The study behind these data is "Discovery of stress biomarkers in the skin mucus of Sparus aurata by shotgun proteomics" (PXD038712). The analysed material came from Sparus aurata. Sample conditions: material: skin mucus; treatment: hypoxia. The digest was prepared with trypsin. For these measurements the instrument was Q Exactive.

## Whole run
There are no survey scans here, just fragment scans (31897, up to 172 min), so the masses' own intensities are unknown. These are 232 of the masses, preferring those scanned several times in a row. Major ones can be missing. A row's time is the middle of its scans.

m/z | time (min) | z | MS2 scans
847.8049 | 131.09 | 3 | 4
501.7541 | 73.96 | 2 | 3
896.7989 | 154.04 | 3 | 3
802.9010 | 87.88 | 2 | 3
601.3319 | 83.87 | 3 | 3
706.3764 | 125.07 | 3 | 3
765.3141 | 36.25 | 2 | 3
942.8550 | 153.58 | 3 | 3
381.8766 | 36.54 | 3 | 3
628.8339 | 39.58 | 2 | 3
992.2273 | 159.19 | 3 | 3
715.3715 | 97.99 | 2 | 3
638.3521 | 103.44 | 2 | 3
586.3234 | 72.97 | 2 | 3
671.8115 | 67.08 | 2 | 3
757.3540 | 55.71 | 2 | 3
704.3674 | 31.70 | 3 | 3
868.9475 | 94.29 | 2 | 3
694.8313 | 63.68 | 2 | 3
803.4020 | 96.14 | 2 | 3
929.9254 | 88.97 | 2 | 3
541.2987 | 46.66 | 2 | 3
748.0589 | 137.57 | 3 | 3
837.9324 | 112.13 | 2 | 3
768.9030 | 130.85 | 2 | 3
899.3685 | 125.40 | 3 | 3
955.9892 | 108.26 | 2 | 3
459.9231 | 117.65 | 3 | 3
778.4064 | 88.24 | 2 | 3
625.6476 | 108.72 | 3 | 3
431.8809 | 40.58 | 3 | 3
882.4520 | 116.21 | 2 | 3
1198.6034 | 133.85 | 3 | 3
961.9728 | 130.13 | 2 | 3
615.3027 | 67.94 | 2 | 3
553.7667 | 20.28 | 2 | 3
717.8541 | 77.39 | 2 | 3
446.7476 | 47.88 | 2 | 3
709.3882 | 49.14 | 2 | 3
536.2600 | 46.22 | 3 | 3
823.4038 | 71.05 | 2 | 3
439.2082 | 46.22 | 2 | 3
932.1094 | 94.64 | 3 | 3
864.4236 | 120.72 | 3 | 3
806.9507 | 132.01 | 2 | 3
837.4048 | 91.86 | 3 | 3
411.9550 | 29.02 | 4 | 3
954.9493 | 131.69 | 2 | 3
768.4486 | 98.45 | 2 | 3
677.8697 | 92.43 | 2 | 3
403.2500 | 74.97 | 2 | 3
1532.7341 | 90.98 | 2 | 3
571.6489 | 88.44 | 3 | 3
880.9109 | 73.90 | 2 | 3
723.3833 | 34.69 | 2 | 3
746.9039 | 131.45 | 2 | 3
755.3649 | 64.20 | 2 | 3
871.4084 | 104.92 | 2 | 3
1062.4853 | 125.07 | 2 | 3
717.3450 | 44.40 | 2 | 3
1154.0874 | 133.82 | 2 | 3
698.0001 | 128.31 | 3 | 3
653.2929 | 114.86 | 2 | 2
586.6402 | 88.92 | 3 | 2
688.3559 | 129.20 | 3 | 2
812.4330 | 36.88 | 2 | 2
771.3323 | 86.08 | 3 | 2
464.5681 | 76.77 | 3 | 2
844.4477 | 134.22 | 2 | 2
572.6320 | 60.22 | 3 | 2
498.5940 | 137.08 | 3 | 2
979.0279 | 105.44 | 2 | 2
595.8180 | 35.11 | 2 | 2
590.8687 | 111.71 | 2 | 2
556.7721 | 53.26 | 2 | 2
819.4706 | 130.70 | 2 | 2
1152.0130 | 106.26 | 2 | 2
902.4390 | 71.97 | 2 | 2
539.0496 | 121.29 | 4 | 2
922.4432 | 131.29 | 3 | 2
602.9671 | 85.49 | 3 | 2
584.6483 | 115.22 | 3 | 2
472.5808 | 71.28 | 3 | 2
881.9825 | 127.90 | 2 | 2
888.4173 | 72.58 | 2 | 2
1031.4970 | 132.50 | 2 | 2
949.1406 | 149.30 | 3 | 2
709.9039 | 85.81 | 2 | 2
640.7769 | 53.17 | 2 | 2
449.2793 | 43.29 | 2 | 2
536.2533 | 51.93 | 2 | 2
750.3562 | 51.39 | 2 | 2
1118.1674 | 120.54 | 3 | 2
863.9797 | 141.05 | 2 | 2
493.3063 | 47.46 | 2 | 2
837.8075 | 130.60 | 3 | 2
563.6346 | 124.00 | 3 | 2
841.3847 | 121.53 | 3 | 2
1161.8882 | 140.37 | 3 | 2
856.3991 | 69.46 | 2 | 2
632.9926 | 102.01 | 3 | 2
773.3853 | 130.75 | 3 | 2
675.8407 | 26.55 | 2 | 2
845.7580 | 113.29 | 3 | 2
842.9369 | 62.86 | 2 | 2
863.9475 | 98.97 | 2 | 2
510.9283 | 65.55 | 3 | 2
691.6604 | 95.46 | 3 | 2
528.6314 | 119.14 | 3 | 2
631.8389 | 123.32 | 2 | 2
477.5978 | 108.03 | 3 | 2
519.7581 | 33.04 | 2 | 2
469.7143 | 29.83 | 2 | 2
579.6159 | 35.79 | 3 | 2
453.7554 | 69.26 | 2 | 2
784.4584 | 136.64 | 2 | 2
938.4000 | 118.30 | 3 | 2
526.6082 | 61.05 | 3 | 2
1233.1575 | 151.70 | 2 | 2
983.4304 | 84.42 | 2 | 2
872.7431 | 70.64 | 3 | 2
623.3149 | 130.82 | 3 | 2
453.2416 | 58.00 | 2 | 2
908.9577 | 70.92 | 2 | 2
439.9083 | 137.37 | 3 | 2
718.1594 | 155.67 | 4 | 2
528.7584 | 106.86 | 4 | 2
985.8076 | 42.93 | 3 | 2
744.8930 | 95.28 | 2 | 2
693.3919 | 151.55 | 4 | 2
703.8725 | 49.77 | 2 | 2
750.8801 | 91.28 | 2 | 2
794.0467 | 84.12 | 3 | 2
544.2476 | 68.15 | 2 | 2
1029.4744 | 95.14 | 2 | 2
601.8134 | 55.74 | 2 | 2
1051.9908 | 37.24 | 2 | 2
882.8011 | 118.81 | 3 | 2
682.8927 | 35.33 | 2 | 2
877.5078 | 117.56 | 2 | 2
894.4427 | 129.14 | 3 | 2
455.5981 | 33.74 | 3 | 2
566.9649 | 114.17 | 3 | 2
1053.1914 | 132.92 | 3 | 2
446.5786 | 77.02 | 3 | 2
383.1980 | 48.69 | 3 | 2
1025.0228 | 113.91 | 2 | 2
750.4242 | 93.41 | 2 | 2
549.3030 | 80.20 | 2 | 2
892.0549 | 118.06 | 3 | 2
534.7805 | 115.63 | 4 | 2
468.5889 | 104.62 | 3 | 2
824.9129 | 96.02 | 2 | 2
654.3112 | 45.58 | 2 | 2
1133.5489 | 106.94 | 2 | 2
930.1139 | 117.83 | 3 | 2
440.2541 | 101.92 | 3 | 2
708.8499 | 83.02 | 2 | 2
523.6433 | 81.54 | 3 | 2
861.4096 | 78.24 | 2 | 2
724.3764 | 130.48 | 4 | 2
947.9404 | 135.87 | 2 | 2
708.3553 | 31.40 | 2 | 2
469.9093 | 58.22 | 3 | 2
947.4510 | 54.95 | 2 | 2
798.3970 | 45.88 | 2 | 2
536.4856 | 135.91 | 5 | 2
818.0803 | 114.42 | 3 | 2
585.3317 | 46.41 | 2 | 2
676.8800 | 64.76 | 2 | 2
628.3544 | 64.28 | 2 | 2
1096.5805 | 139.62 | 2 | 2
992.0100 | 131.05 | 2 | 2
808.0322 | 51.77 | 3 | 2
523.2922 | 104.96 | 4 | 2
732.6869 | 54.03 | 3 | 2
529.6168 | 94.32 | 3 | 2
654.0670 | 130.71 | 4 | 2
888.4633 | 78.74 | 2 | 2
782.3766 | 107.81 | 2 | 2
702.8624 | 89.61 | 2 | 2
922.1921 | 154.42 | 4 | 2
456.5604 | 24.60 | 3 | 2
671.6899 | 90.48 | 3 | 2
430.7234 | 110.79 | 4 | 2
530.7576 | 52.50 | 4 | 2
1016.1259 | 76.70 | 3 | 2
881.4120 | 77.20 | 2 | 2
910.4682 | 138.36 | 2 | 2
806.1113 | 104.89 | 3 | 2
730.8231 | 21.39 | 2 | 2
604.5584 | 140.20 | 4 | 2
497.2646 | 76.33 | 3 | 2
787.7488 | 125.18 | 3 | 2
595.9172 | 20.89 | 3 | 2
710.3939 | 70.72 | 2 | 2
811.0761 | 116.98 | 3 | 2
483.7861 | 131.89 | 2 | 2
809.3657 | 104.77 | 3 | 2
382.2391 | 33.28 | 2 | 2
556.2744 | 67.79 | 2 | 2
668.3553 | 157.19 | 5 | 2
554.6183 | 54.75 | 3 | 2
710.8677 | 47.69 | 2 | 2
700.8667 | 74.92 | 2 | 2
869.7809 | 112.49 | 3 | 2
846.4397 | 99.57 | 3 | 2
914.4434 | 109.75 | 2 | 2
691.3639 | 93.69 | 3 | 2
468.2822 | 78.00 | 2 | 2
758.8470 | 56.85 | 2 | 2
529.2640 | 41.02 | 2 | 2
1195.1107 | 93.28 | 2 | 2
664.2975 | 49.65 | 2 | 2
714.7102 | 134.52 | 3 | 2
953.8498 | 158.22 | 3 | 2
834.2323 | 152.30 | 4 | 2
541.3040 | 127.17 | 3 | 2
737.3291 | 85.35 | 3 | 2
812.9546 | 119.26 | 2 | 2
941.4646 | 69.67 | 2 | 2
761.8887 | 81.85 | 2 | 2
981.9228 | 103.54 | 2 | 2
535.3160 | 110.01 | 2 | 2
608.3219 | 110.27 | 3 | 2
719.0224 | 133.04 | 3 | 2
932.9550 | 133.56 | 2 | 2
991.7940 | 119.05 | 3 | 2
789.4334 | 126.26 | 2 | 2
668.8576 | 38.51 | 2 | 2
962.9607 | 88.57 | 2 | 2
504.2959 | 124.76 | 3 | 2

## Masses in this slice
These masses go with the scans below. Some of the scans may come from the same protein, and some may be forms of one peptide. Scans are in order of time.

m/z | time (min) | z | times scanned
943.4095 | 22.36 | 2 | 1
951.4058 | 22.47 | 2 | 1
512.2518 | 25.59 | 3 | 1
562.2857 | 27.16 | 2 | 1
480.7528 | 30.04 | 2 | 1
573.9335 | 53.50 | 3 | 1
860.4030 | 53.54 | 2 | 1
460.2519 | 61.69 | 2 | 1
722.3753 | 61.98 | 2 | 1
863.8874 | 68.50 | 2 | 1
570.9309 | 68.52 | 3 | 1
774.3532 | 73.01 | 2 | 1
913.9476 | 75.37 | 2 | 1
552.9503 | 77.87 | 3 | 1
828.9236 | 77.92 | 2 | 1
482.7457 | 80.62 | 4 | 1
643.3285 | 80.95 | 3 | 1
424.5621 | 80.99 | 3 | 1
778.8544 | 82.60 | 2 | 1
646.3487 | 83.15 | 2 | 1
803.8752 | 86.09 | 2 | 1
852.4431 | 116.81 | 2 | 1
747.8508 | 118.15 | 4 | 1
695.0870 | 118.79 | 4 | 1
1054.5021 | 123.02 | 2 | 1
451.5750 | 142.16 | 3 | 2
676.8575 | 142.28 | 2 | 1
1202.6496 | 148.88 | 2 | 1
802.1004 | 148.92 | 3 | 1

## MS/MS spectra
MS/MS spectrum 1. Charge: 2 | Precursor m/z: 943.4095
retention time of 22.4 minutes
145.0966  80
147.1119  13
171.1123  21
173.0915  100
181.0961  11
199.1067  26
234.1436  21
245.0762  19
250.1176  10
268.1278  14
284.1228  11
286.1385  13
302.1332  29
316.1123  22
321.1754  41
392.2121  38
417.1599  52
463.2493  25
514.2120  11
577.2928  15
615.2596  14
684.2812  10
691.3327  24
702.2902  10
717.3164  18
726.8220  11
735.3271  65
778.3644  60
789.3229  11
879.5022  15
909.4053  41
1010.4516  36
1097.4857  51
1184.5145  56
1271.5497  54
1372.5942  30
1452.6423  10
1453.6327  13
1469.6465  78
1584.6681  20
Best match: TAEDPTSSSTMSNNAASSK
How sure: near certain, 99%
From: RNA-binding protein 47 (RBM47, A0A671X9A6)
Peak labels: b2 at 173.0915, a2 at 145.0966, y15 at 1469.6465, y15++ at 735.3271, y8 at 778.3644, y12 at 1184.5145, y13 at 1271.5497, b4 at 417.1599, y11 at 1097.4857, y9 at 909.4053, y3 at 321.1754, y4 at 392.2121, y10 at 1010.4516, y14 at 1372.5942, b3 at 302.1332, int PT at 199.1067, y5 at 463.2493, y7 at 691.3327, int AED at 316.1123, int PT-CO at 171.1123, y2 at 234.1436, y16 at 1584.6681, int ED at 245.0762, y6 at 577.2928, int PTS-H2O at 268.1278, b6 at 615.2596, y1 at 147.1119, int PTS at 286.1385, b3-H2O at 284.1228, int PT-H2O at 181.0961, b8 at 789.3229, b5 at 514.2120, b7 at 702.2902, b7-H2O at 684.2812

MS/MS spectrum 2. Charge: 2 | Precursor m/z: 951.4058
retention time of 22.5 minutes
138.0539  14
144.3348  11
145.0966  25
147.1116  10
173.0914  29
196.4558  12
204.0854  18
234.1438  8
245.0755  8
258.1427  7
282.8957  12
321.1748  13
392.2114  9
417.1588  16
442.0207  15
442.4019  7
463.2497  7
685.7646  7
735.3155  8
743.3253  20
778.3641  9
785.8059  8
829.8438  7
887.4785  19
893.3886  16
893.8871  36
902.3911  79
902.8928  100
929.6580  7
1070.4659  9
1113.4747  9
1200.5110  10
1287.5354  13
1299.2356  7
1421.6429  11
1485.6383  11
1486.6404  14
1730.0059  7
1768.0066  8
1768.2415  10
Relative to scan 1, the neutral mass is about 15.99 Da heavier. The peaks in common include scan 1's b2, b4, y1, y2, y3, y4, y5 and y8. Moved by the same mass, divided by the ion's charge: scan 1's y11 to 1113.4747, y12 to 1200.5110, y13 to 1287.5354, y15 to 1485.6383, y15++ to 743.3253.
Best match: TAEDPTSSSTM[+15.9949]SNNAASSK
How sure: near certain, 99%
From: RNA-binding protein 47 (RBM47, A0A671X9A6)
Peak labels: b2 at 173.0914, a2 at 145.0966, y15++ at 743.3253, b4 at 417.1588, y15 isotope at 1486.6404, y3 at 321.1748, y13 at 1287.5354, y15 at 1485.6383, y15-CH4SO at 1421.6429, y1 at 147.1116, y12 at 1200.5110, y8 at 778.3641, y11 at 1113.4747, y4 at 392.2114, y2 at 234.1438, y5 at 463.2497

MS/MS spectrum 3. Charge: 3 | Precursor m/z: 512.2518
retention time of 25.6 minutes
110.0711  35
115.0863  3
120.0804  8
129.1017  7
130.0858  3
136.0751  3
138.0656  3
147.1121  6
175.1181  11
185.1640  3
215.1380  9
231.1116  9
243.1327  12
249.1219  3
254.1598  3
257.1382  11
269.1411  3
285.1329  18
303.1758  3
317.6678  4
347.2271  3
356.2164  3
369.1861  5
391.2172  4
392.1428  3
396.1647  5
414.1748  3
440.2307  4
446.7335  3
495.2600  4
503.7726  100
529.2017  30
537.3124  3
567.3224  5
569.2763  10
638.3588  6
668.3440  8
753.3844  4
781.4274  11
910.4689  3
Best match: unidentified

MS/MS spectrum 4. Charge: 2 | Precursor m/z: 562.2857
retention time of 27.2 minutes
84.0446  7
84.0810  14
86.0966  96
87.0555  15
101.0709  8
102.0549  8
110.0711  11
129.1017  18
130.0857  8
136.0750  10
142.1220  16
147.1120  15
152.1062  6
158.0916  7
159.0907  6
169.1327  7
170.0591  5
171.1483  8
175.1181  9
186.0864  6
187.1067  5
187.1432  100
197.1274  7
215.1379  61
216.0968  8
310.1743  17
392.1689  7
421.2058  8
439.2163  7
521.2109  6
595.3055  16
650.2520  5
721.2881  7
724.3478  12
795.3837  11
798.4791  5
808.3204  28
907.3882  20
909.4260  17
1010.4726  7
Best match: LTNAEGVEYK
How sure: near certain, 99%
From: Signal recognition particle subunit SRP72 (SRP72, A0A671UWD8)
Peak labels: a2 at 187.1432, Imm-L/I at 86.0966, b2 at 215.1379, y1-H2O at 129.1017, y2 at 310.1743, y8 at 909.4260, y5 at 595.3055, Imm-N at 87.0555, y1 at 147.1120, Imm-K-NH3 at 84.0810, y6 at 724.3478, y7 at 795.3837, Imm-Y at 136.0750, Imm-E at 102.0549, y1-NH3 at 130.0857, y3-H2O at 421.2058, int TN at 216.0968, Imm-E-H2O at 84.0446, int NA-CO at 158.0916, y3 at 439.2163, y9 at 1010.4726, b2-H2O at 197.1274, int NA at 186.0864
Likely co-fragmented peptide: TLVSAEEGC[+57.0215]R [z=2] - y1 at 175.1181, y3 at 392.1689, y4 at 521.2109, y5 at 650.2520, y6 at 721.2881, y7 at 808.3204, y8 at 907.3882

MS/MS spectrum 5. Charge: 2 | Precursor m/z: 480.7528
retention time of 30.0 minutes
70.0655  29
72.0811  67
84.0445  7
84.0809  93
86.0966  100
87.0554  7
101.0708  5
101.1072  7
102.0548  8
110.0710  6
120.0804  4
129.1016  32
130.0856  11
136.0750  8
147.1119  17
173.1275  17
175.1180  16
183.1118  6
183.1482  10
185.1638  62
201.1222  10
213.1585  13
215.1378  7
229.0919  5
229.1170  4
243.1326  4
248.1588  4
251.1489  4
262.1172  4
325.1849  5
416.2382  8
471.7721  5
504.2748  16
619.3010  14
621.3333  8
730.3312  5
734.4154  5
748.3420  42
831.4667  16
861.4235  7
Best match: VIEDSIER
How sure: near certain, 99%
From: Glutamine synthetase (GLUL, A0A671V013)
Peak labels: Imm-L/I at 86.0966, Imm-V at 72.0811, a2 at 185.1638, y6 at 748.3420, int SI-CO at 173.1275, y4 at 504.2748, y1 at 175.1180, y5 at 619.3010, b2 at 213.1585, int SI at 201.1222, Imm-E at 102.0548, int IE-CO at 215.1378, y7 at 861.4235, Imm-E-H2O at 84.0445, int SI-H2O at 183.1118, y6-H2O at 730.3312, int IE at 243.1326

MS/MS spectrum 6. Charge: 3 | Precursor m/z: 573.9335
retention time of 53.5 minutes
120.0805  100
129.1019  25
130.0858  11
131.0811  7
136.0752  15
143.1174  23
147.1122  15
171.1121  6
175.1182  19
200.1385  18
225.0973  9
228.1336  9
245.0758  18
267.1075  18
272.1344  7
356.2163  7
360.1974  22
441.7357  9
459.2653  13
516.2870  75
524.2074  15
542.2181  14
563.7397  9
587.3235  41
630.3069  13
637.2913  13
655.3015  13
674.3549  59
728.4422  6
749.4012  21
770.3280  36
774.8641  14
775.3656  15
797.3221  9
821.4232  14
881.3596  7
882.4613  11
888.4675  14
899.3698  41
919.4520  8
Best match: HETSSIDEFSAGVANR
How sure: near certain, 99%
From: Glutamine synthetase (GLUL, A0A671V013)
Peak labels: Imm-F at 120.0805, y5 at 516.2870, y7 at 674.3549, b8 at 899.3698, y6 at 587.3235, b7 at 770.3280, int VA-CO at 143.1174, y3 at 360.1974, y1 at 175.1182, b2 at 267.1075, int DE at 245.0758, b5-H2O at 524.2074, y8 at 821.4232, b5 at 542.2181, b6-H2O at 637.2913, y4 at 459.2653, b6 at 655.3015, int AGV at 228.1336, b8-H2O at 881.3596, y2-NH3 at 272.1344, int VA at 171.1121

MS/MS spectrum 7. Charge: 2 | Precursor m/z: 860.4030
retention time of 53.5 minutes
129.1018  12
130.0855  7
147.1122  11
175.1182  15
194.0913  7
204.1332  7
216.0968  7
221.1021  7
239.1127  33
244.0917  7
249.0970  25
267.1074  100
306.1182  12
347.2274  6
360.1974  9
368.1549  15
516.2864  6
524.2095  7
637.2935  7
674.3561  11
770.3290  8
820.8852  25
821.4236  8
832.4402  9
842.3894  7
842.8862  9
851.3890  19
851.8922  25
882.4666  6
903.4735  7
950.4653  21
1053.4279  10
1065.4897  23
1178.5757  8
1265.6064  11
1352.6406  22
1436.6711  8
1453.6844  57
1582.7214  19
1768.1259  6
The same neutral mass as scan 6, in a different charge state and at about the same time. Recurring here: scan 6's b2, b7, y1, y3, y5, y7 and y8.
Best match: HETSSIDEFSAGVANR
How sure: near certain, 99%
From: Glutamine synthetase (GLUL, A0A671V013)
Peak labels: b2 at 267.1074, y14 at 1453.6844, a2 at 239.1127, b2-H2O at 249.0970, prec-H2O++ isotope at 851.8922, y10 at 1065.4897, y13 at 1352.6406, y9 at 950.4653, prec-H2O++ at 851.3890, y15 at 1582.7214, b3 at 368.1549, y1 at 175.1182, y7 at 674.3561, y12 at 1265.6064, y3 at 360.1974, y11 at 1178.5757, b7 at 770.3290, y14-NH3 at 1436.6711, y8 at 821.4236, b5-H2O at 524.2095, int SAG at 216.0968, b6-H2O at 637.2935, y5 at 516.2864

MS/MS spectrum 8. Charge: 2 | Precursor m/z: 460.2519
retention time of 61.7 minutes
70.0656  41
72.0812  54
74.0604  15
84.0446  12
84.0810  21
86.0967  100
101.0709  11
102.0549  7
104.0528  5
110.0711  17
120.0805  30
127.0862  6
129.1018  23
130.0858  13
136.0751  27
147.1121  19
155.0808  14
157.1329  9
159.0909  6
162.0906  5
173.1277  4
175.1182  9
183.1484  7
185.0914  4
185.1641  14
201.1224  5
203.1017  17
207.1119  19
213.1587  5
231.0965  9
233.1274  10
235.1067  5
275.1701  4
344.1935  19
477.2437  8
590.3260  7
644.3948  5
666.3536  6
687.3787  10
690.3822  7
Best match: GPVSGLSFR
How sure: toss-up, 60%
Could also be: TVQVEQSK isolated at M+1 - long shot, 5%
The fragments do not clearly separate these candidates.
From: U3 small nucleolar RNA-interacting protein 2 (RRP9, A0A671TEI5), if the peptide is right
Peak labels (best match): Imm-L/I at 86.0967, Imm-V at 72.0812, Imm-P at 70.0656, Imm-F at 120.0805, int SF-CO at 207.1119, b2 at 155.0808, y1 at 175.1182, a2 at 127.0862, y6 at 666.3536, int SF at 235.1067, int LS at 201.1224, int LS-CO at 173.1277

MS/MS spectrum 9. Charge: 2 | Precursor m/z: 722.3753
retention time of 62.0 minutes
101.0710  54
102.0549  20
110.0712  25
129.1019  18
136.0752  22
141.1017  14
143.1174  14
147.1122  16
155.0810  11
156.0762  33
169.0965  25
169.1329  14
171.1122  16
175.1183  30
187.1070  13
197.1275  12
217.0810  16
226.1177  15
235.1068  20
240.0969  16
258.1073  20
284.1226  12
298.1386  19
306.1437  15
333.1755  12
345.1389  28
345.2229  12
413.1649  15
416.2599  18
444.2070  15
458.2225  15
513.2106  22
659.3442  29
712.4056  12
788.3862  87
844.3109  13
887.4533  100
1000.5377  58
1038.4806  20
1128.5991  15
Best match: VSEQLVENEAGIR
How sure: near certain, 99%
From: Interferon regulatory factor 3 (irf3, A0A671YGR0)
Peak labels: y8 at 887.4533, y7 at 788.3862, y9 at 1000.5377, Imm-Q at 101.0710, y1 at 175.1183, y6 at 659.3442, int SEQ at 345.1389, b2-H2O at 169.0965, int EQ at 258.1073, Imm-E at 102.0549, b3-H2O at 298.1386, y4 at 416.2599, int EQ-H2O at 240.0969, int GI at 171.1122, int SE at 217.0810, int SEQL at 458.2225, b4 at 444.2070, y10 at 1128.5991, int GI-CO at 143.1174, b2 at 187.1070, y3 at 345.2229

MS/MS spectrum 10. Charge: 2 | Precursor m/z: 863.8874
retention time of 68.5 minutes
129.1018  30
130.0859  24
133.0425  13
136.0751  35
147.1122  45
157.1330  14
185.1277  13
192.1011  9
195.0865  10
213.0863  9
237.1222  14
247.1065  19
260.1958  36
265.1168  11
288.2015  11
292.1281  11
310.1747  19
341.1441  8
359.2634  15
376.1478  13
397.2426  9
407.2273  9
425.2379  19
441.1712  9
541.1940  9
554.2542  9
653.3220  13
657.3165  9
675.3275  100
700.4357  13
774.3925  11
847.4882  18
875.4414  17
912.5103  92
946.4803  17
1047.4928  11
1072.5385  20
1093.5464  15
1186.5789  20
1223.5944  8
Best match: YTEM[+15.9949]NC[+57.0215]PDNNLVIK
How sure: very likely, 90%
From: Serine protease (A0A671UG54)
Peak labels: y8 at 912.5103, y1 at 147.1122, y2 at 260.1958, Imm-Y at 136.0751, y1-H2O at 129.1018, y1-NH3 at 130.0859, y9 at 1072.5385, y10 at 1186.5789, b2-H2O at 247.1065, y3 at 359.2634, a2 at 237.1222, int PDNNLV at 653.3220, y6 at 700.4357, Imm-C(cam) at 133.0425, b3-H2O at 376.1478, b2 at 265.1168, int PD at 213.0863, b4 at 541.1940, int PDNNL at 554.2542, int PDNN at 441.1712

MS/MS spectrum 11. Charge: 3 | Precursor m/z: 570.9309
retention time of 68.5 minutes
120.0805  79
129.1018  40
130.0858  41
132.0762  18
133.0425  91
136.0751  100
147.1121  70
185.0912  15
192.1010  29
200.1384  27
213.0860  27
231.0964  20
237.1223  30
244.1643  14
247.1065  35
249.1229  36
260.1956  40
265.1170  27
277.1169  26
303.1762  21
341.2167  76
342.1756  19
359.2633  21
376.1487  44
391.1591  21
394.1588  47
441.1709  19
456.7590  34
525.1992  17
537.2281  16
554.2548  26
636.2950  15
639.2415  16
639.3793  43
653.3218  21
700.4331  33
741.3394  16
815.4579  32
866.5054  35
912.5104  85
Against scan 10, the neutral mass is about 15.99 Da lighter. The peaks in common include that scan's b2, y1, y2, y3, y6 and y8. Moved by the same mass: that scan's b4 to 525.1992.
Best match: YTEMNC[+57.0215]PDNNLVIK
How sure: near certain, 99%
From: Serine protease (A0A671UG54)
Peak labels: Imm-Y at 136.0751, Imm-C(cam) at 133.0425, y8 at 912.5104, y1 at 147.1121, b3 at 394.1588, b3-H2O at 376.1487, y1-NH3 at 130.0858, y2 at 260.1956, y1-H2O at 129.1018, b2-H2O at 247.1065, y8++ at 456.7590, y6 at 700.4331, y7 at 815.4579, a2 at 237.1223, int PD at 213.0860, b2 at 265.1170, int PDNNL at 554.2548, int PDNNLV at 653.3218, y3 at 359.2633, int TE at 231.0964, int PDNN at 441.1709, int NNL at 342.1756, b4 at 525.1992, b5 at 639.2415, int PD-CO at 185.0912

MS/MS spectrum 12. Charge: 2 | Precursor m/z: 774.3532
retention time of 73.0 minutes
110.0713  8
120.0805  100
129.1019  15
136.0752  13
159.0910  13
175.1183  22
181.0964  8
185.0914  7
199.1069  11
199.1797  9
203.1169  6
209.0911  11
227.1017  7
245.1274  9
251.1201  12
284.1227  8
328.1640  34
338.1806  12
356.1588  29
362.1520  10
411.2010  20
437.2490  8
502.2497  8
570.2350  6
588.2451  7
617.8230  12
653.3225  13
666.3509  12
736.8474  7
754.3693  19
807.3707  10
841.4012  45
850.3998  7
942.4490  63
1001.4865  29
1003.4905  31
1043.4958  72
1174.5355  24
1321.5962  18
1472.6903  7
Best match: EPFMTTSTSEVYR
How sure: near certain, 99%
From: Mixed lineage kinase domain like pseudokinase (MLKL, A0A671U353)
Peak labels: Imm-F at 120.0805, y9 at 1043.4958, y8 at 942.4490, y7 at 841.4012, b3-H2O at 356.1588, y10 at 1174.5355, y1 at 175.1183, y6 at 754.3693, y11 at 1321.5962, y5 at 653.3225, Imm-Y at 136.0752, y2 at 338.1806, b2-H2O at 209.0911, a2 at 199.1069, int PF at 245.1274, y3 at 437.2490, b5-H2O at 588.2451, b2 at 227.1017

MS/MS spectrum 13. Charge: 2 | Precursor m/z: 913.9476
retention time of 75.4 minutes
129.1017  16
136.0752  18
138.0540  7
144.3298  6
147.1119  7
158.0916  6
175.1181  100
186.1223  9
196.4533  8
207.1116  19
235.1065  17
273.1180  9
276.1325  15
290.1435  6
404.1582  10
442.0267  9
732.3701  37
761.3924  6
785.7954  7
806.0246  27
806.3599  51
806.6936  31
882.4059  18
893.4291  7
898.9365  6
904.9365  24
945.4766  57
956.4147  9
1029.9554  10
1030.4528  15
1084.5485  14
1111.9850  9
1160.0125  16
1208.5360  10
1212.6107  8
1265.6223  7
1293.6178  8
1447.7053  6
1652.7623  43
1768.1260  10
Best match: AYESFQRPSAGVLMDR
How sure: very likely, 90%
From: Mixed lineage kinase domain like pseudokinase (MLKL, A0A671U353)
Peak labels: y1 at 175.1181, y9 at 945.4766, b15 at 1652.7623, y13++ at 732.3701, prec-H2O++ at 904.9365, a2 at 207.1116, Imm-Y at 136.0752, b7 at 882.4059, b2 at 235.1065, int FQ at 276.1325, y10-NH3 at 1084.5485, y3-NH3 at 404.1582, y2-NH3 at 273.1180, b12 at 1293.6178, y11-NH3 at 1212.6107, a12 at 1265.6223, y7 at 761.3924, y2 at 290.1435, y1-NH3 at 158.0916

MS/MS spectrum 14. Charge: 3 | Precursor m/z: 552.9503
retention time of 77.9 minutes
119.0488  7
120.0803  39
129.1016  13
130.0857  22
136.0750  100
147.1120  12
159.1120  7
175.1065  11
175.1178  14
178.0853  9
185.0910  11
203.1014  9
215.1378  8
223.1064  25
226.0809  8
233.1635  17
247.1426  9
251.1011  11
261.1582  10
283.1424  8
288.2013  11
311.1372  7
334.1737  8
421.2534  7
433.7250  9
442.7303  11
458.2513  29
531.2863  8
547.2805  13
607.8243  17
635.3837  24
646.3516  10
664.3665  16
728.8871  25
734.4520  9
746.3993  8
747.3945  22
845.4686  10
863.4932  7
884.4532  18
Best match: YSVFYIHTVGGTNAK
How sure: very likely, 90%
From: Serine protease (A0A671UG54)
Peak labels: Imm-Y at 136.0750, Imm-F at 120.0803, a2 at 223.1064, y8 at 747.3945, y1-NH3 at 130.0857, y9 at 884.4532, y6 at 547.2805, y1-H2O at 129.1016, y1 at 147.1120, b2 at 251.1011, y9++ at 442.7303, y7 at 646.3516, y9-H2O++ at 433.7250, int VF at 247.1426, int FY-CO at 283.1424, int SVF at 334.1737, int FY at 311.1372

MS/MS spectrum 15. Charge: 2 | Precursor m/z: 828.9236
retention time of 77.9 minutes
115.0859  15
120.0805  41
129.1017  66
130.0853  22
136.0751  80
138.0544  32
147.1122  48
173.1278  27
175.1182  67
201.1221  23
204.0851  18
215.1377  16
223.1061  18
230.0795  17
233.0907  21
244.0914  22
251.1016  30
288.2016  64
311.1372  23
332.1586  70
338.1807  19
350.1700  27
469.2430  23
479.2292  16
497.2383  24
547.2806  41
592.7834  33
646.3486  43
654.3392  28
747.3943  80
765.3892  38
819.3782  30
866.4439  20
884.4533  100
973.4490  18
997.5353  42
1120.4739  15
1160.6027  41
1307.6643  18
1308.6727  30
Same neutral mass as scan 14, in a different charge state and at about the same time. Shared peaks include that scan's b2, y1, y6, y7, y8 and y9.
Best match: YSVFYIHTVGGTNAK
How sure: near certain, 99%
From: Serine protease (A0A671UG54)
Peak labels: y9 at 884.4533, Imm-Y at 136.0751, y8 at 747.3943, b3-H2O at 332.1586, y1-H2O at 129.1017, y1 at 147.1122, y7 at 646.3486, y10 at 997.5353, y6 at 547.2806, y11 at 1160.6027, Imm-F at 120.0805, b2 at 251.1016, y12++ at 654.3392, b3 at 350.1700, b4 at 497.2383, y2-NH3 at 201.1221, int FY at 311.1372, a4 at 469.2430, y1-NH3 at 130.0853, b2-H2O at 233.0907, y9-H2O at 866.4439, int HTV at 338.1807, y12 at 1307.6643, a2 at 223.1061, b4-H2O at 479.2292

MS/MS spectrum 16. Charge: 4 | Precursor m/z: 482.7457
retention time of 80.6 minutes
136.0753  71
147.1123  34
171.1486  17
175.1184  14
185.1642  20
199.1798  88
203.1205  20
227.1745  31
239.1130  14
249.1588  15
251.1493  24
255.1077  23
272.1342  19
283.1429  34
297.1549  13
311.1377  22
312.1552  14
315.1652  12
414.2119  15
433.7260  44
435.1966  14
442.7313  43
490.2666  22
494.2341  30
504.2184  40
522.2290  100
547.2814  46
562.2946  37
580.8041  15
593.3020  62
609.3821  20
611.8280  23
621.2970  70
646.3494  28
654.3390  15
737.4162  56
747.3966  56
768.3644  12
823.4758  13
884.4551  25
Relative to scan 15, this peptide measures about 271.12 Da heavier. The peaks in common include scan 15's y1, y6, y7, y8, y9 and y12++. Moved by the same mass: scan 15's b2 to 522.2290 (b4 here), b3 to 621.2970 (b5 here), b4 to 768.3644 (b6 here).
Best match: DRYSVFYIHTVGGTNAK
How sure: near certain, 99%
From: Serine protease (A0A671UG54)
Peak labels: b4 at 522.2290, Imm-Y at 136.0753, b5 at 621.2970, a5 at 593.3020, y8 at 747.3966, y6 at 547.2814, y9-H2O++ at 433.7260, y9++ at 442.7313, b4-H2O at 504.2184, int FY-CO at 283.1429, y1 at 147.1123, a4 at 494.2341, y7 at 646.3494, y9 at 884.4551, int IH at 251.1493, b2-NH3 at 255.1077, int FY at 311.1377, b2 at 272.1342, y11++ at 580.8041, y12++ at 654.3390, int YIH at 414.2119, int HT at 239.1130, b3 at 435.1966, b6 at 768.3644, y3-NH3 at 315.1652

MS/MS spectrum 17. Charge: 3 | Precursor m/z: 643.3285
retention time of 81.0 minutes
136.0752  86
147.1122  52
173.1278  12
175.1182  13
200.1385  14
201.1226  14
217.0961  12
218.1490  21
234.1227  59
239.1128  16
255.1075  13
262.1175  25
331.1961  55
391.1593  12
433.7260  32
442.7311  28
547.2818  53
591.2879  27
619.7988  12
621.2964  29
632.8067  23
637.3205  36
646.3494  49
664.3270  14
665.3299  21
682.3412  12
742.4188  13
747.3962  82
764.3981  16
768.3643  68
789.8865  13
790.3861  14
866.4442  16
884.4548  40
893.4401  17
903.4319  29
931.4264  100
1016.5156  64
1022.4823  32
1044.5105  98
Same neutral mass as scan 16, in a different charge state and at about the same time. Recurring here: that scan's b5, b6, y1, y6, y7, y8, y9 and y9++.
Best match: DRYSVFYIHTVGGTNAK
How sure: near certain, 99%
From: Serine protease (A0A671UG54)
Peak labels: b7 at 931.4264, b8 at 1044.5105, Imm-Y at 136.0752, y8 at 747.3962, b6 at 768.3643, a8 at 1016.5156, y6 at 547.2818, y1 at 147.1122, y7 at 646.3494, y9 at 884.4548, prec-H2O+++ at 637.3205, y9-H2O++ at 433.7260, b5 at 621.2964, a7 at 903.4319, y9++ at 442.7311, b9++ at 591.2879, b10-H2O++ at 632.8067, y2 at 218.1490, int HT at 239.1128, y9-H2O at 866.4442, y2-H2O at 200.1385, b14-H2O++ isotope at 790.3861, y2-NH3 at 201.1226, b14-H2O++ at 789.8865, b2-NH3 at 255.1075, b11-H2O++ at 682.3412

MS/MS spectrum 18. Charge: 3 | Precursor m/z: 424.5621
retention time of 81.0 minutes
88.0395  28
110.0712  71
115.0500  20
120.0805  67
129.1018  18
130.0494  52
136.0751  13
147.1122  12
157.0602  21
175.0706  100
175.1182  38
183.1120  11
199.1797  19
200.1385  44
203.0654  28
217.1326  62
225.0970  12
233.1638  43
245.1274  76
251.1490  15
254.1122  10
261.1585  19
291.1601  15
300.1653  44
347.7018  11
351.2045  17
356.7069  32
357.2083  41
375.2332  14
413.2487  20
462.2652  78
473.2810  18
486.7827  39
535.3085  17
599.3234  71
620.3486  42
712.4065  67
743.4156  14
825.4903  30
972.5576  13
Best match: DSPFILHSISR
How sure: near certain, 99%
From: Serine protease (A0A671UG54)
Peak labels: a2 at 175.0706, y4 at 462.2652, int PF at 245.1274, y5 at 599.3234, Imm-H at 110.0712, Imm-F at 120.0805, y6 at 712.4065, int PF-CO at 217.1326, y5++ at 300.1653, int FI-CO at 233.1638, y9+++ at 357.2083, y8++ at 486.7827, y1 at 175.1182, y6++ at 356.7069, y7 at 825.4903, b2 at 203.0654, a1 at 88.0395, y7++ at 413.2487, int FI at 261.1585, y9++ at 535.3085, y5-H2O++ at 291.1601, int LH at 251.1490, y3 at 375.2332, y8 at 972.5576, int HS at 225.0970, y6-H2O++ at 347.7018

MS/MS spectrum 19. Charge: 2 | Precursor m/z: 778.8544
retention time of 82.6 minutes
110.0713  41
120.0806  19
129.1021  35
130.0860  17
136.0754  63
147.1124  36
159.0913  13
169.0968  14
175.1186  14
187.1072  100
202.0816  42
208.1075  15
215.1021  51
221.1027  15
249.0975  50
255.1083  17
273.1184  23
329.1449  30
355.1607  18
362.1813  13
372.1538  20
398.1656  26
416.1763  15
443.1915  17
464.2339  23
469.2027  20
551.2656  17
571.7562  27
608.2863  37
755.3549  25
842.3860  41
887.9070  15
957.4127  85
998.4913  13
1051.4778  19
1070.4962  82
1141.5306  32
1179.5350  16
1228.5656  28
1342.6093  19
Best match: DVNSALDSFGSSTEK
How sure: near certain, 99%
From: protein-histidine N-methyltransferase (SETD3, A0A671XGC4)
Peak labels: a2 at 187.1072, y9 at 957.4127, y10 at 1070.4962, b2 at 215.1021, int NS at 202.0816, y8 at 842.3860, y6 at 608.2863, y1 at 147.1124, y1-H2O at 129.1021, y11 at 1141.5306, b3 at 329.1449, y12 at 1228.5656, b4-H2O at 398.1656, y7 at 755.3549, int NSA at 273.1184, y4 at 464.2339, b5-H2O at 469.2027, Imm-F at 120.0806, y13 at 1342.6093, y1-NH3 at 130.0860, y5 at 551.2656, int NSA-H2O at 255.1083, b4 at 416.1763

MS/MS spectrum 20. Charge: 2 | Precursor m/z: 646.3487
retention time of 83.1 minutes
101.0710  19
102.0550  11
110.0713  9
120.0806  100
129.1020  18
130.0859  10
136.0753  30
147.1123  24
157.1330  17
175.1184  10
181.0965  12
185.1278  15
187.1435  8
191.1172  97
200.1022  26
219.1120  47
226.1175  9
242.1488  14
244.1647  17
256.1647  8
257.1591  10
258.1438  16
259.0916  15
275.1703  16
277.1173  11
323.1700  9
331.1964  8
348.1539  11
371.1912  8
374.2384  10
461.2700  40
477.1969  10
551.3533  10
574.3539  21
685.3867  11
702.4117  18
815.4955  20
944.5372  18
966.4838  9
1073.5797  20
Best match: AFEELQISVQK
How sure: near certain, 99%
From: Mixed lineage kinase domain like pseudokinase (MLKL, A0A671U353)
Peak labels: Imm-F at 120.0806, a2 at 191.1172, b2 at 219.1120, y4 at 461.2700, y1 at 147.1123, y5 at 574.3539, y9 at 1073.5797, y7 at 815.4955, Imm-Q at 101.0710, y6 at 702.4117, y1-H2O at 129.1020, y8 at 944.5372, y2 at 275.1703, y2-NH3 at 258.1438, int EE at 259.0916, int LQ at 242.1488, b3 at 348.1539, Imm-E at 102.0550, int FE at 277.1173, y6-NH3 at 685.3867, y3 at 374.2384, y1-NH3 at 130.0859, b4 at 477.1969, y2-H2O at 257.1591, int ELQ at 371.1912

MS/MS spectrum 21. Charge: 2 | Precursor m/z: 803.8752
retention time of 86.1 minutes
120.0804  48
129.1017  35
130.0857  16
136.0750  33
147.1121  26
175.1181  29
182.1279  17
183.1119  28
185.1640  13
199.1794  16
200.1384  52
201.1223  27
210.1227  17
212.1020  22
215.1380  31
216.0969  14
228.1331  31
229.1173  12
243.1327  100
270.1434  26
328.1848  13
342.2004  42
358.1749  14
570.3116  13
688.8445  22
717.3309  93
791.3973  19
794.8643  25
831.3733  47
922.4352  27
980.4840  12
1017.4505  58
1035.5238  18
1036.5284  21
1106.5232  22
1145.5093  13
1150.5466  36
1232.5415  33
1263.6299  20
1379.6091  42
Best match: QVFSQWNPGC[+57.0215]VER
How sure: near certain, 99%
From: RNA-binding protein 47 (RBM47, A0A671X9A6)
Peak labels: y6 at 717.3309, y8 at 1017.4505, a2 at 200.1384, Imm-F at 120.0804, y7 at 831.3733, y11 at 1379.6091, y10 at 1232.5415, b2 at 228.1331, y1 at 175.1181, int VE-CO at 201.1223, prec-H2O++ at 794.8643, int NP at 212.1020, b2-H2O at 210.1227, int SQ at 216.0969, b3-NH3 at 358.1749, y9 at 1145.5093, int VE at 229.1173

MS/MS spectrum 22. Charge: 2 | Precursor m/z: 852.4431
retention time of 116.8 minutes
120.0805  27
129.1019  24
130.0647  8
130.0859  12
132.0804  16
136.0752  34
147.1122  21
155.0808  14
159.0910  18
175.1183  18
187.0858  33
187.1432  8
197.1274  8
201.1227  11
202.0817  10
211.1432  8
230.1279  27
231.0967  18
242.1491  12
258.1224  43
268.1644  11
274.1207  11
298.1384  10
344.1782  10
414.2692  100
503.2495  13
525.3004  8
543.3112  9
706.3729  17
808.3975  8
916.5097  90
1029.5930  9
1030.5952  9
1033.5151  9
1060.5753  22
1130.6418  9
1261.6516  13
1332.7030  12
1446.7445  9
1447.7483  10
Best match: AWNSDTLPIYEPGLK
How sure: very likely, 90%
From: UDP-glucose 6-dehydrogenase (UGDH, A0A671TG73)
Peak labels: y4 at 414.2692, y8 at 916.5097, b2 at 258.1224, Imm-Y at 136.0752, a2 at 230.1279, y1-H2O at 129.1019, y1 at 147.1122, Imm-W at 159.0910, y6 at 706.3729, int PG at 155.0808, int PIYE at 503.2495, y12 at 1332.7030, y1-NH3 at 130.0859, int PGL at 268.1644, int NS at 202.0817, y13 isotope at 1447.7483, y10 at 1130.6418, y5 at 543.3112, y9 isotope at 1030.5952, y13 at 1446.7445, y9 at 1029.5930, int LP at 211.1432, y14-NH3++ at 808.3975, y5-H2O at 525.3004

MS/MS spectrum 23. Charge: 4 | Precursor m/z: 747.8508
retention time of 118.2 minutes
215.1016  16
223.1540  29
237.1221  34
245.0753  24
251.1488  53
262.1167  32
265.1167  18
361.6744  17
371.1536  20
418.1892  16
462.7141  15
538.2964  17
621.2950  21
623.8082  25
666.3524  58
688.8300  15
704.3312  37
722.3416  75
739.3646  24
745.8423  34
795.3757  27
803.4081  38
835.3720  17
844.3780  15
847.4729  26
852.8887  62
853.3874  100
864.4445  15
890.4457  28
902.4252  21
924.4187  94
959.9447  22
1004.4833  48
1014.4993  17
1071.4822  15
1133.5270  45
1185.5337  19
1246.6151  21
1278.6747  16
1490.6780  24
Best match: HLPSADTMAFNVDVDELENSHGATYVR
How sure: near certain, 99%
From: Signal recognition particle subunit SRP72 (SRP72, A0A671UWD8)
Peak labels: b8 at 853.3874, b9 at 924.4187, b7 at 722.3416, y15++ at 852.8887, y6 at 666.3524, b2 at 251.1488, y9 at 1004.4833, y10 at 1133.5270, y7 at 803.4081, b7-H2O at 704.3312, int TY-CO at 237.1221, y13++ at 745.8423, int FN at 262.1167, a2 at 223.1540, y8 at 890.4457, y14++ at 795.3757, y11++ at 623.8082, int DE at 245.0753, y13 at 1490.6780, y16++ at 902.4252, b6 at 621.2950, y11 at 1246.6151, int PSAD at 371.1536, b11 at 1185.5337, int TY at 265.1167, y4 at 538.2964, b7++ at 361.6744, b8-H2O at 835.3720, b8-H2O++ at 418.1892, int VD at 215.1016, b9++ at 462.7141, y15-NH3++ at 844.3780, b10 at 1071.4822

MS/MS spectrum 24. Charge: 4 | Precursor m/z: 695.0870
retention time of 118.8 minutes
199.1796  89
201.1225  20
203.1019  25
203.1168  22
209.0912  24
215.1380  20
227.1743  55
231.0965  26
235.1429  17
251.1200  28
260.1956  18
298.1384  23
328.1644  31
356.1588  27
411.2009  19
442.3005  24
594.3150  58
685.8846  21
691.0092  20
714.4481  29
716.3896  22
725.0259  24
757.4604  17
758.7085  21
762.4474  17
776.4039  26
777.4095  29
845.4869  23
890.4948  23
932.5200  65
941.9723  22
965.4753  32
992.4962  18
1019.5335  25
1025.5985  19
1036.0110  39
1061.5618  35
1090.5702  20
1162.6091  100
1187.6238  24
Best match: EPFMTTSTSEVYRGEYHGFQVAIK
How sure: toss-up, 60%
From: Mixed lineage kinase domain like pseudokinase (MLKL, A0A671U353), if the peptide is right
Peak labels: y18++ at 1036.0110, b3-H2O at 356.1588, b2-H2O at 209.0912, y16++ at 941.9723, y18+++ at 691.0092, y17++ at 992.4962, y2 at 260.1956, y7 at 762.4474

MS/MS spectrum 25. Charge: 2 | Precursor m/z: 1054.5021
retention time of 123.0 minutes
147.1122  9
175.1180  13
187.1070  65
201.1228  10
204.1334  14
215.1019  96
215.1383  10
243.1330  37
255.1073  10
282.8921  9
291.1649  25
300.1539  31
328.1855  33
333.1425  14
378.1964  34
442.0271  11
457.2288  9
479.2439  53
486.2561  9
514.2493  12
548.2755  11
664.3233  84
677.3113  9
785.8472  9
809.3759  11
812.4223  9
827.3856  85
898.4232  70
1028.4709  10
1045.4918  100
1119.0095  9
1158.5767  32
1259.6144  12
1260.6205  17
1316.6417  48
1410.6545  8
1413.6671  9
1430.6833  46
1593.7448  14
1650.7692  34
Best match: unidentified

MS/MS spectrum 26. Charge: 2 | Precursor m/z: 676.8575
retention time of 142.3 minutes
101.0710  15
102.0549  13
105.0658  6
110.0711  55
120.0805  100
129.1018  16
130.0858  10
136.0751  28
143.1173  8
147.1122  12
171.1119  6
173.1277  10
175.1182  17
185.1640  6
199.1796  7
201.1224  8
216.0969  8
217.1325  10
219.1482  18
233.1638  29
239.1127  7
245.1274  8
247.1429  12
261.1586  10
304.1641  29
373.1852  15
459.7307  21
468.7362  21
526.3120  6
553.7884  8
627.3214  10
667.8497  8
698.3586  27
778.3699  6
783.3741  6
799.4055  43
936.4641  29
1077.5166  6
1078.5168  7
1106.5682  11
Best match: VFGLHTGGFVYR
How sure: near certain, 99%
From: Serine protease (A0A671UG54)
Peak labels: Imm-F at 120.0805, Imm-H at 110.0711, y7 at 799.4055, b3 at 304.1641, y8 at 936.4641, Imm-Y at 136.0751, y6 at 698.3586, y8-H2O++ at 459.7307, y8++ at 468.7362, a2 at 219.1482, y1 at 175.1182, b2 at 247.1429, y10 at 1106.5682, y11++ at 627.3214, int GL-CO at 143.1173, y10++ at 553.7884, int TGG at 216.0969, prec-H2O++ at 667.8497, int HT at 239.1127, int GL at 171.1119

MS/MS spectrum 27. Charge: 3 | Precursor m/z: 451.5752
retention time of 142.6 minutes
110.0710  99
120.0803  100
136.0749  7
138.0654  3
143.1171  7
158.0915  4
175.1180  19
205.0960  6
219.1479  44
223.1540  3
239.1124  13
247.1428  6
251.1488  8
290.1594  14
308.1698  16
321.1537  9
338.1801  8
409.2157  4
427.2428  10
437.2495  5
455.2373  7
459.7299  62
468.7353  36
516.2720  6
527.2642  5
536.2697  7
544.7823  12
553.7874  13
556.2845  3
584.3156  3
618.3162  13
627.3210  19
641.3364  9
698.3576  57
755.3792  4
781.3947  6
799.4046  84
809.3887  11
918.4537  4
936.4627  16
Same neutral mass as scan 26, at another charge and at about the same time. The peaks in common include that scan's b2, y1, y6, y7, y8, y8++, y10++ and y11++.
Best match: VFGLHTGGFVYR
How sure: near certain, 99%
From: Serine protease (A0A671UG54)
Peak labels: Imm-F at 120.0803, Imm-H at 110.0710, y7 at 799.4046, y8-H2O++ at 459.7299, y6 at 698.3576, a2 at 219.1479, y8++ at 468.7353, y11++ at 627.3210, y1 at 175.1180, int GLH at 308.1698, y8 at 936.4627, int HT at 239.1124, y11-H2O++ at 618.3162, y10++ at 553.7874, y10-H2O++ at 544.7823, y5 at 641.3364, y2-NH3 at 321.1537, y2 at 338.1801, int LH at 251.1488, Imm-Y at 136.0749, int FGLH at 455.2373, int FG at 205.0960, y7-H2O at 781.3947, b2 at 247.1428, y9-H2O++ at 516.2720, y3 at 437.2495, y1-NH3 at 158.0915, y8-H2O at 918.4537, int GLHT at 409.2157, int LH-CO at 223.1540, y4 at 584.3156

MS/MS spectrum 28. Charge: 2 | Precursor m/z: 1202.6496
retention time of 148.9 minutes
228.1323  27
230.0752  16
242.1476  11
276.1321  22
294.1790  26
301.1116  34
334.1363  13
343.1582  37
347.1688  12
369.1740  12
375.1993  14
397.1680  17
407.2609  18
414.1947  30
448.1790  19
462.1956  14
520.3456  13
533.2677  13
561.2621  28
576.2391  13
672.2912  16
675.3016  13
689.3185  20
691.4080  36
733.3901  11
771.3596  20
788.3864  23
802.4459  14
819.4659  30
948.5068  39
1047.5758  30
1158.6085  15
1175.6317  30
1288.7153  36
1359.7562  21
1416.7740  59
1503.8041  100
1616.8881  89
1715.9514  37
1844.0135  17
Best match: LNDAFQVLSGALQVEQGNLLFK
How sure: near certain, 99%
From: Mixed lineage kinase domain like pseudokinase (MLKL, A0A671U353)
Peak labels: y14 at 1503.8041, y15 at 1616.8881, y13 at 1416.7740, y8 at 948.5068, b3 at 343.1582, y16 at 1715.9514, y6 at 691.4080, y11 at 1288.7153, int NDA at 301.1116, y10 at 1175.6317, b4 at 414.1947, y7 at 819.4659, y9 at 1047.5758, b5 at 561.2621, b2 at 228.1323, y2 at 294.1790, b7 at 788.3864, int FQ at 276.1321, y12 at 1359.7562, b7-NH3 at 771.3596, b6 at 689.3185, int NDAF at 448.1790, y3 at 407.2609, y17 at 1844.0135, b4-NH3 at 397.1680, b6-NH3 at 672.2912, int ND at 230.0752, y10-NH3 at 1158.6085, y7-NH3 at 802.4459, int FQV at 375.1993, int DAFQ at 462.1956, y4 at 520.3456, int DAF at 334.1363, a5 at 533.2677, int AFQ at 347.1688, int LQ at 242.1476

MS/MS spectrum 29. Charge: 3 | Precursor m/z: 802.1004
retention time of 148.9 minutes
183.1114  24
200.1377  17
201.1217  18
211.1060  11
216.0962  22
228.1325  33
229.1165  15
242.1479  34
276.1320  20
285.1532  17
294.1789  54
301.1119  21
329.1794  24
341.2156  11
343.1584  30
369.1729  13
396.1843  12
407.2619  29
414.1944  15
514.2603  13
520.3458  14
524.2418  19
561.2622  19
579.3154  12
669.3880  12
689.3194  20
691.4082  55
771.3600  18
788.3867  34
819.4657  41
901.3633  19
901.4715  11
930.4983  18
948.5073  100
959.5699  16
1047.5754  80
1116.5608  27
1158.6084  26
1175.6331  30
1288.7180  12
Same neutral mass as scan 28, at another charge and at about the same time. Shared peaks include scan 28's y3, y4, y6, y7, y8, y9, y10 and y11.
Best match: LNDAFQVLSGALQVEQGNLLFK
How sure: near certain, 99%
From: Mixed lineage kinase domain like pseudokinase (MLKL, A0A671U353)
Peak labels: y8 at 948.5073, y9 at 1047.5754, y6 at 691.4082, y2 at 294.1789, y7 at 819.4657, int LQ at 242.1479, b7 at 788.3867, b2 at 228.1325, b3 at 343.1584, y10 at 1175.6331, y3 at 407.2619, b11 at 1116.5608, y10-NH3 at 1158.6084, int LSGA at 329.1794, int LS-H2O at 183.1114, int SGA at 216.0962, int NDA at 301.1119, int FQ at 276.1320, b6 at 689.3194, b5 at 561.2622, y8-H2O at 930.4983, int LS at 201.1217, b7-NH3 at 771.3600, a2 at 200.1377, int GNL at 285.1532, b4 at 414.1944, int VE at 229.1165, y4 at 520.3458, y11 at 1288.7180, b4-H2O at 396.1843, y10-H2O++ at 579.3154, b2-NH3 at 211.1060, int QVL at 341.2156, b8 at 901.4715

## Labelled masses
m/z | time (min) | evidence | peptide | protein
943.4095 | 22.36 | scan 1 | TAEDPTSSSTMSNNAASSK | RBM47
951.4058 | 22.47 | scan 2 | TAEDPTSSSTM[+15.9949]SNNAASSK | RBM47
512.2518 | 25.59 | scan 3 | not assigned | -
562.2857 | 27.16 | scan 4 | LTNAEGVEYK | SRP72
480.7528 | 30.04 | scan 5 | VIEDSIER | GLUL
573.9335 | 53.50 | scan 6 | HETSSIDEFSAGVANR | GLUL
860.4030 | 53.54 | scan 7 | HETSSIDEFSAGVANR | GLUL
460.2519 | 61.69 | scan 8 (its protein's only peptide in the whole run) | GPVSGLSFR (uncertain) | RRP9, if the peptide is right (rests on one peptide)
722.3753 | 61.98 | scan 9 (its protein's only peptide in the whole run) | VSEQLVENEAGIR | irf3 (rests on one peptide)
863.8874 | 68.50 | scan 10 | YTEM[+15.9949]NC[+57.0215]PDNNLVIK | Serine protease (A0A671UG54)
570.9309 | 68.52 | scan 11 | YTEMNC[+57.0215]PDNNLVIK | Serine protease (A0A671UG54)
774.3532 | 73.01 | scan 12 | EPFMTTSTSEVYR | MLKL
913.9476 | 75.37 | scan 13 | AYESFQRPSAGVLMDR | MLKL
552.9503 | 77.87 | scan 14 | YSVFYIHTVGGTNAK | Serine protease (A0A671UG54)
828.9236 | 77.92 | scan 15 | YSVFYIHTVGGTNAK | Serine protease (A0A671UG54)
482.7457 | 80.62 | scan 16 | DRYSVFYIHTVGGTNAK | Serine protease (A0A671UG54)
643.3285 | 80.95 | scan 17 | DRYSVFYIHTVGGTNAK | Serine protease (A0A671UG54)
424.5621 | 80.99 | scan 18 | DSPFILHSISR | Serine protease (A0A671UG54)
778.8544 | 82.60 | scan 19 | DVNSALDSFGSSTEK | SETD3
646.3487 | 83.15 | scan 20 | AFEELQISVQK | MLKL
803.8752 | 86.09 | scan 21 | QVFSQWNPGC[+57.0215]VER | RBM47
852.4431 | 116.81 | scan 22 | AWNSDTLPIYEPGLK | UGDH
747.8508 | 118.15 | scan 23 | HLPSADTMAFNVDVDELENSHGATYVR | SRP72
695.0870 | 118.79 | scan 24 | EPFMTTSTSEVYRGEYHGFQVAIK (uncertain) | MLKL, if the peptide is right
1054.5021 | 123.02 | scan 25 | not assigned | -
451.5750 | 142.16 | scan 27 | VFGLHTGGFVYR | Serine protease (A0A671UG54)
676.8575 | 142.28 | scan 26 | VFGLHTGGFVYR | Serine protease (A0A671UG54)
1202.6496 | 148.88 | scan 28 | LNDAFQVLSGALQVEQGNLLFK | MLKL
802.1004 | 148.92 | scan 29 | LNDAFQVLSGALQVEQGNLLFK | MLKL

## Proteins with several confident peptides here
- Scans 1, 2 and 21: 2 peptides of RNA-binding protein 47 (RBM47, A0A671X9A6). These scans cover residues 2-20 and 277-289 of its 612 residues.
- Scans 4 and 23: 2 peptides of Signal recognition particle subunit SRP72 (SRP72, A0A671UWD8). These scans cover residues 284-293 and 501-527 of its 668 residues.
- Scans 5, 6 and 7: 2 peptides of Glutamine synthetase (GLUL, A0A671V013). These scans cover residues 292-299 and 327-342 of its 396 residues.
- Scans 10, 11, 14, 15, 16, 17, 18, 26 and 27: 5 peptides of Serine protease (A0A671UG54). These scans cover residues 63-76, 124-140, 482-492 and 535-546 of its 623 residues.
- Scans 12, 13, 20, 28 and 29: 4 peptides of Mixed lineage kinase domain like pseudokinase (MLKL, A0A671U353). These scans cover residues 102-123, 159-169, 199-211 and 444-459 of its 469 residues. Scan 24 may belong here too.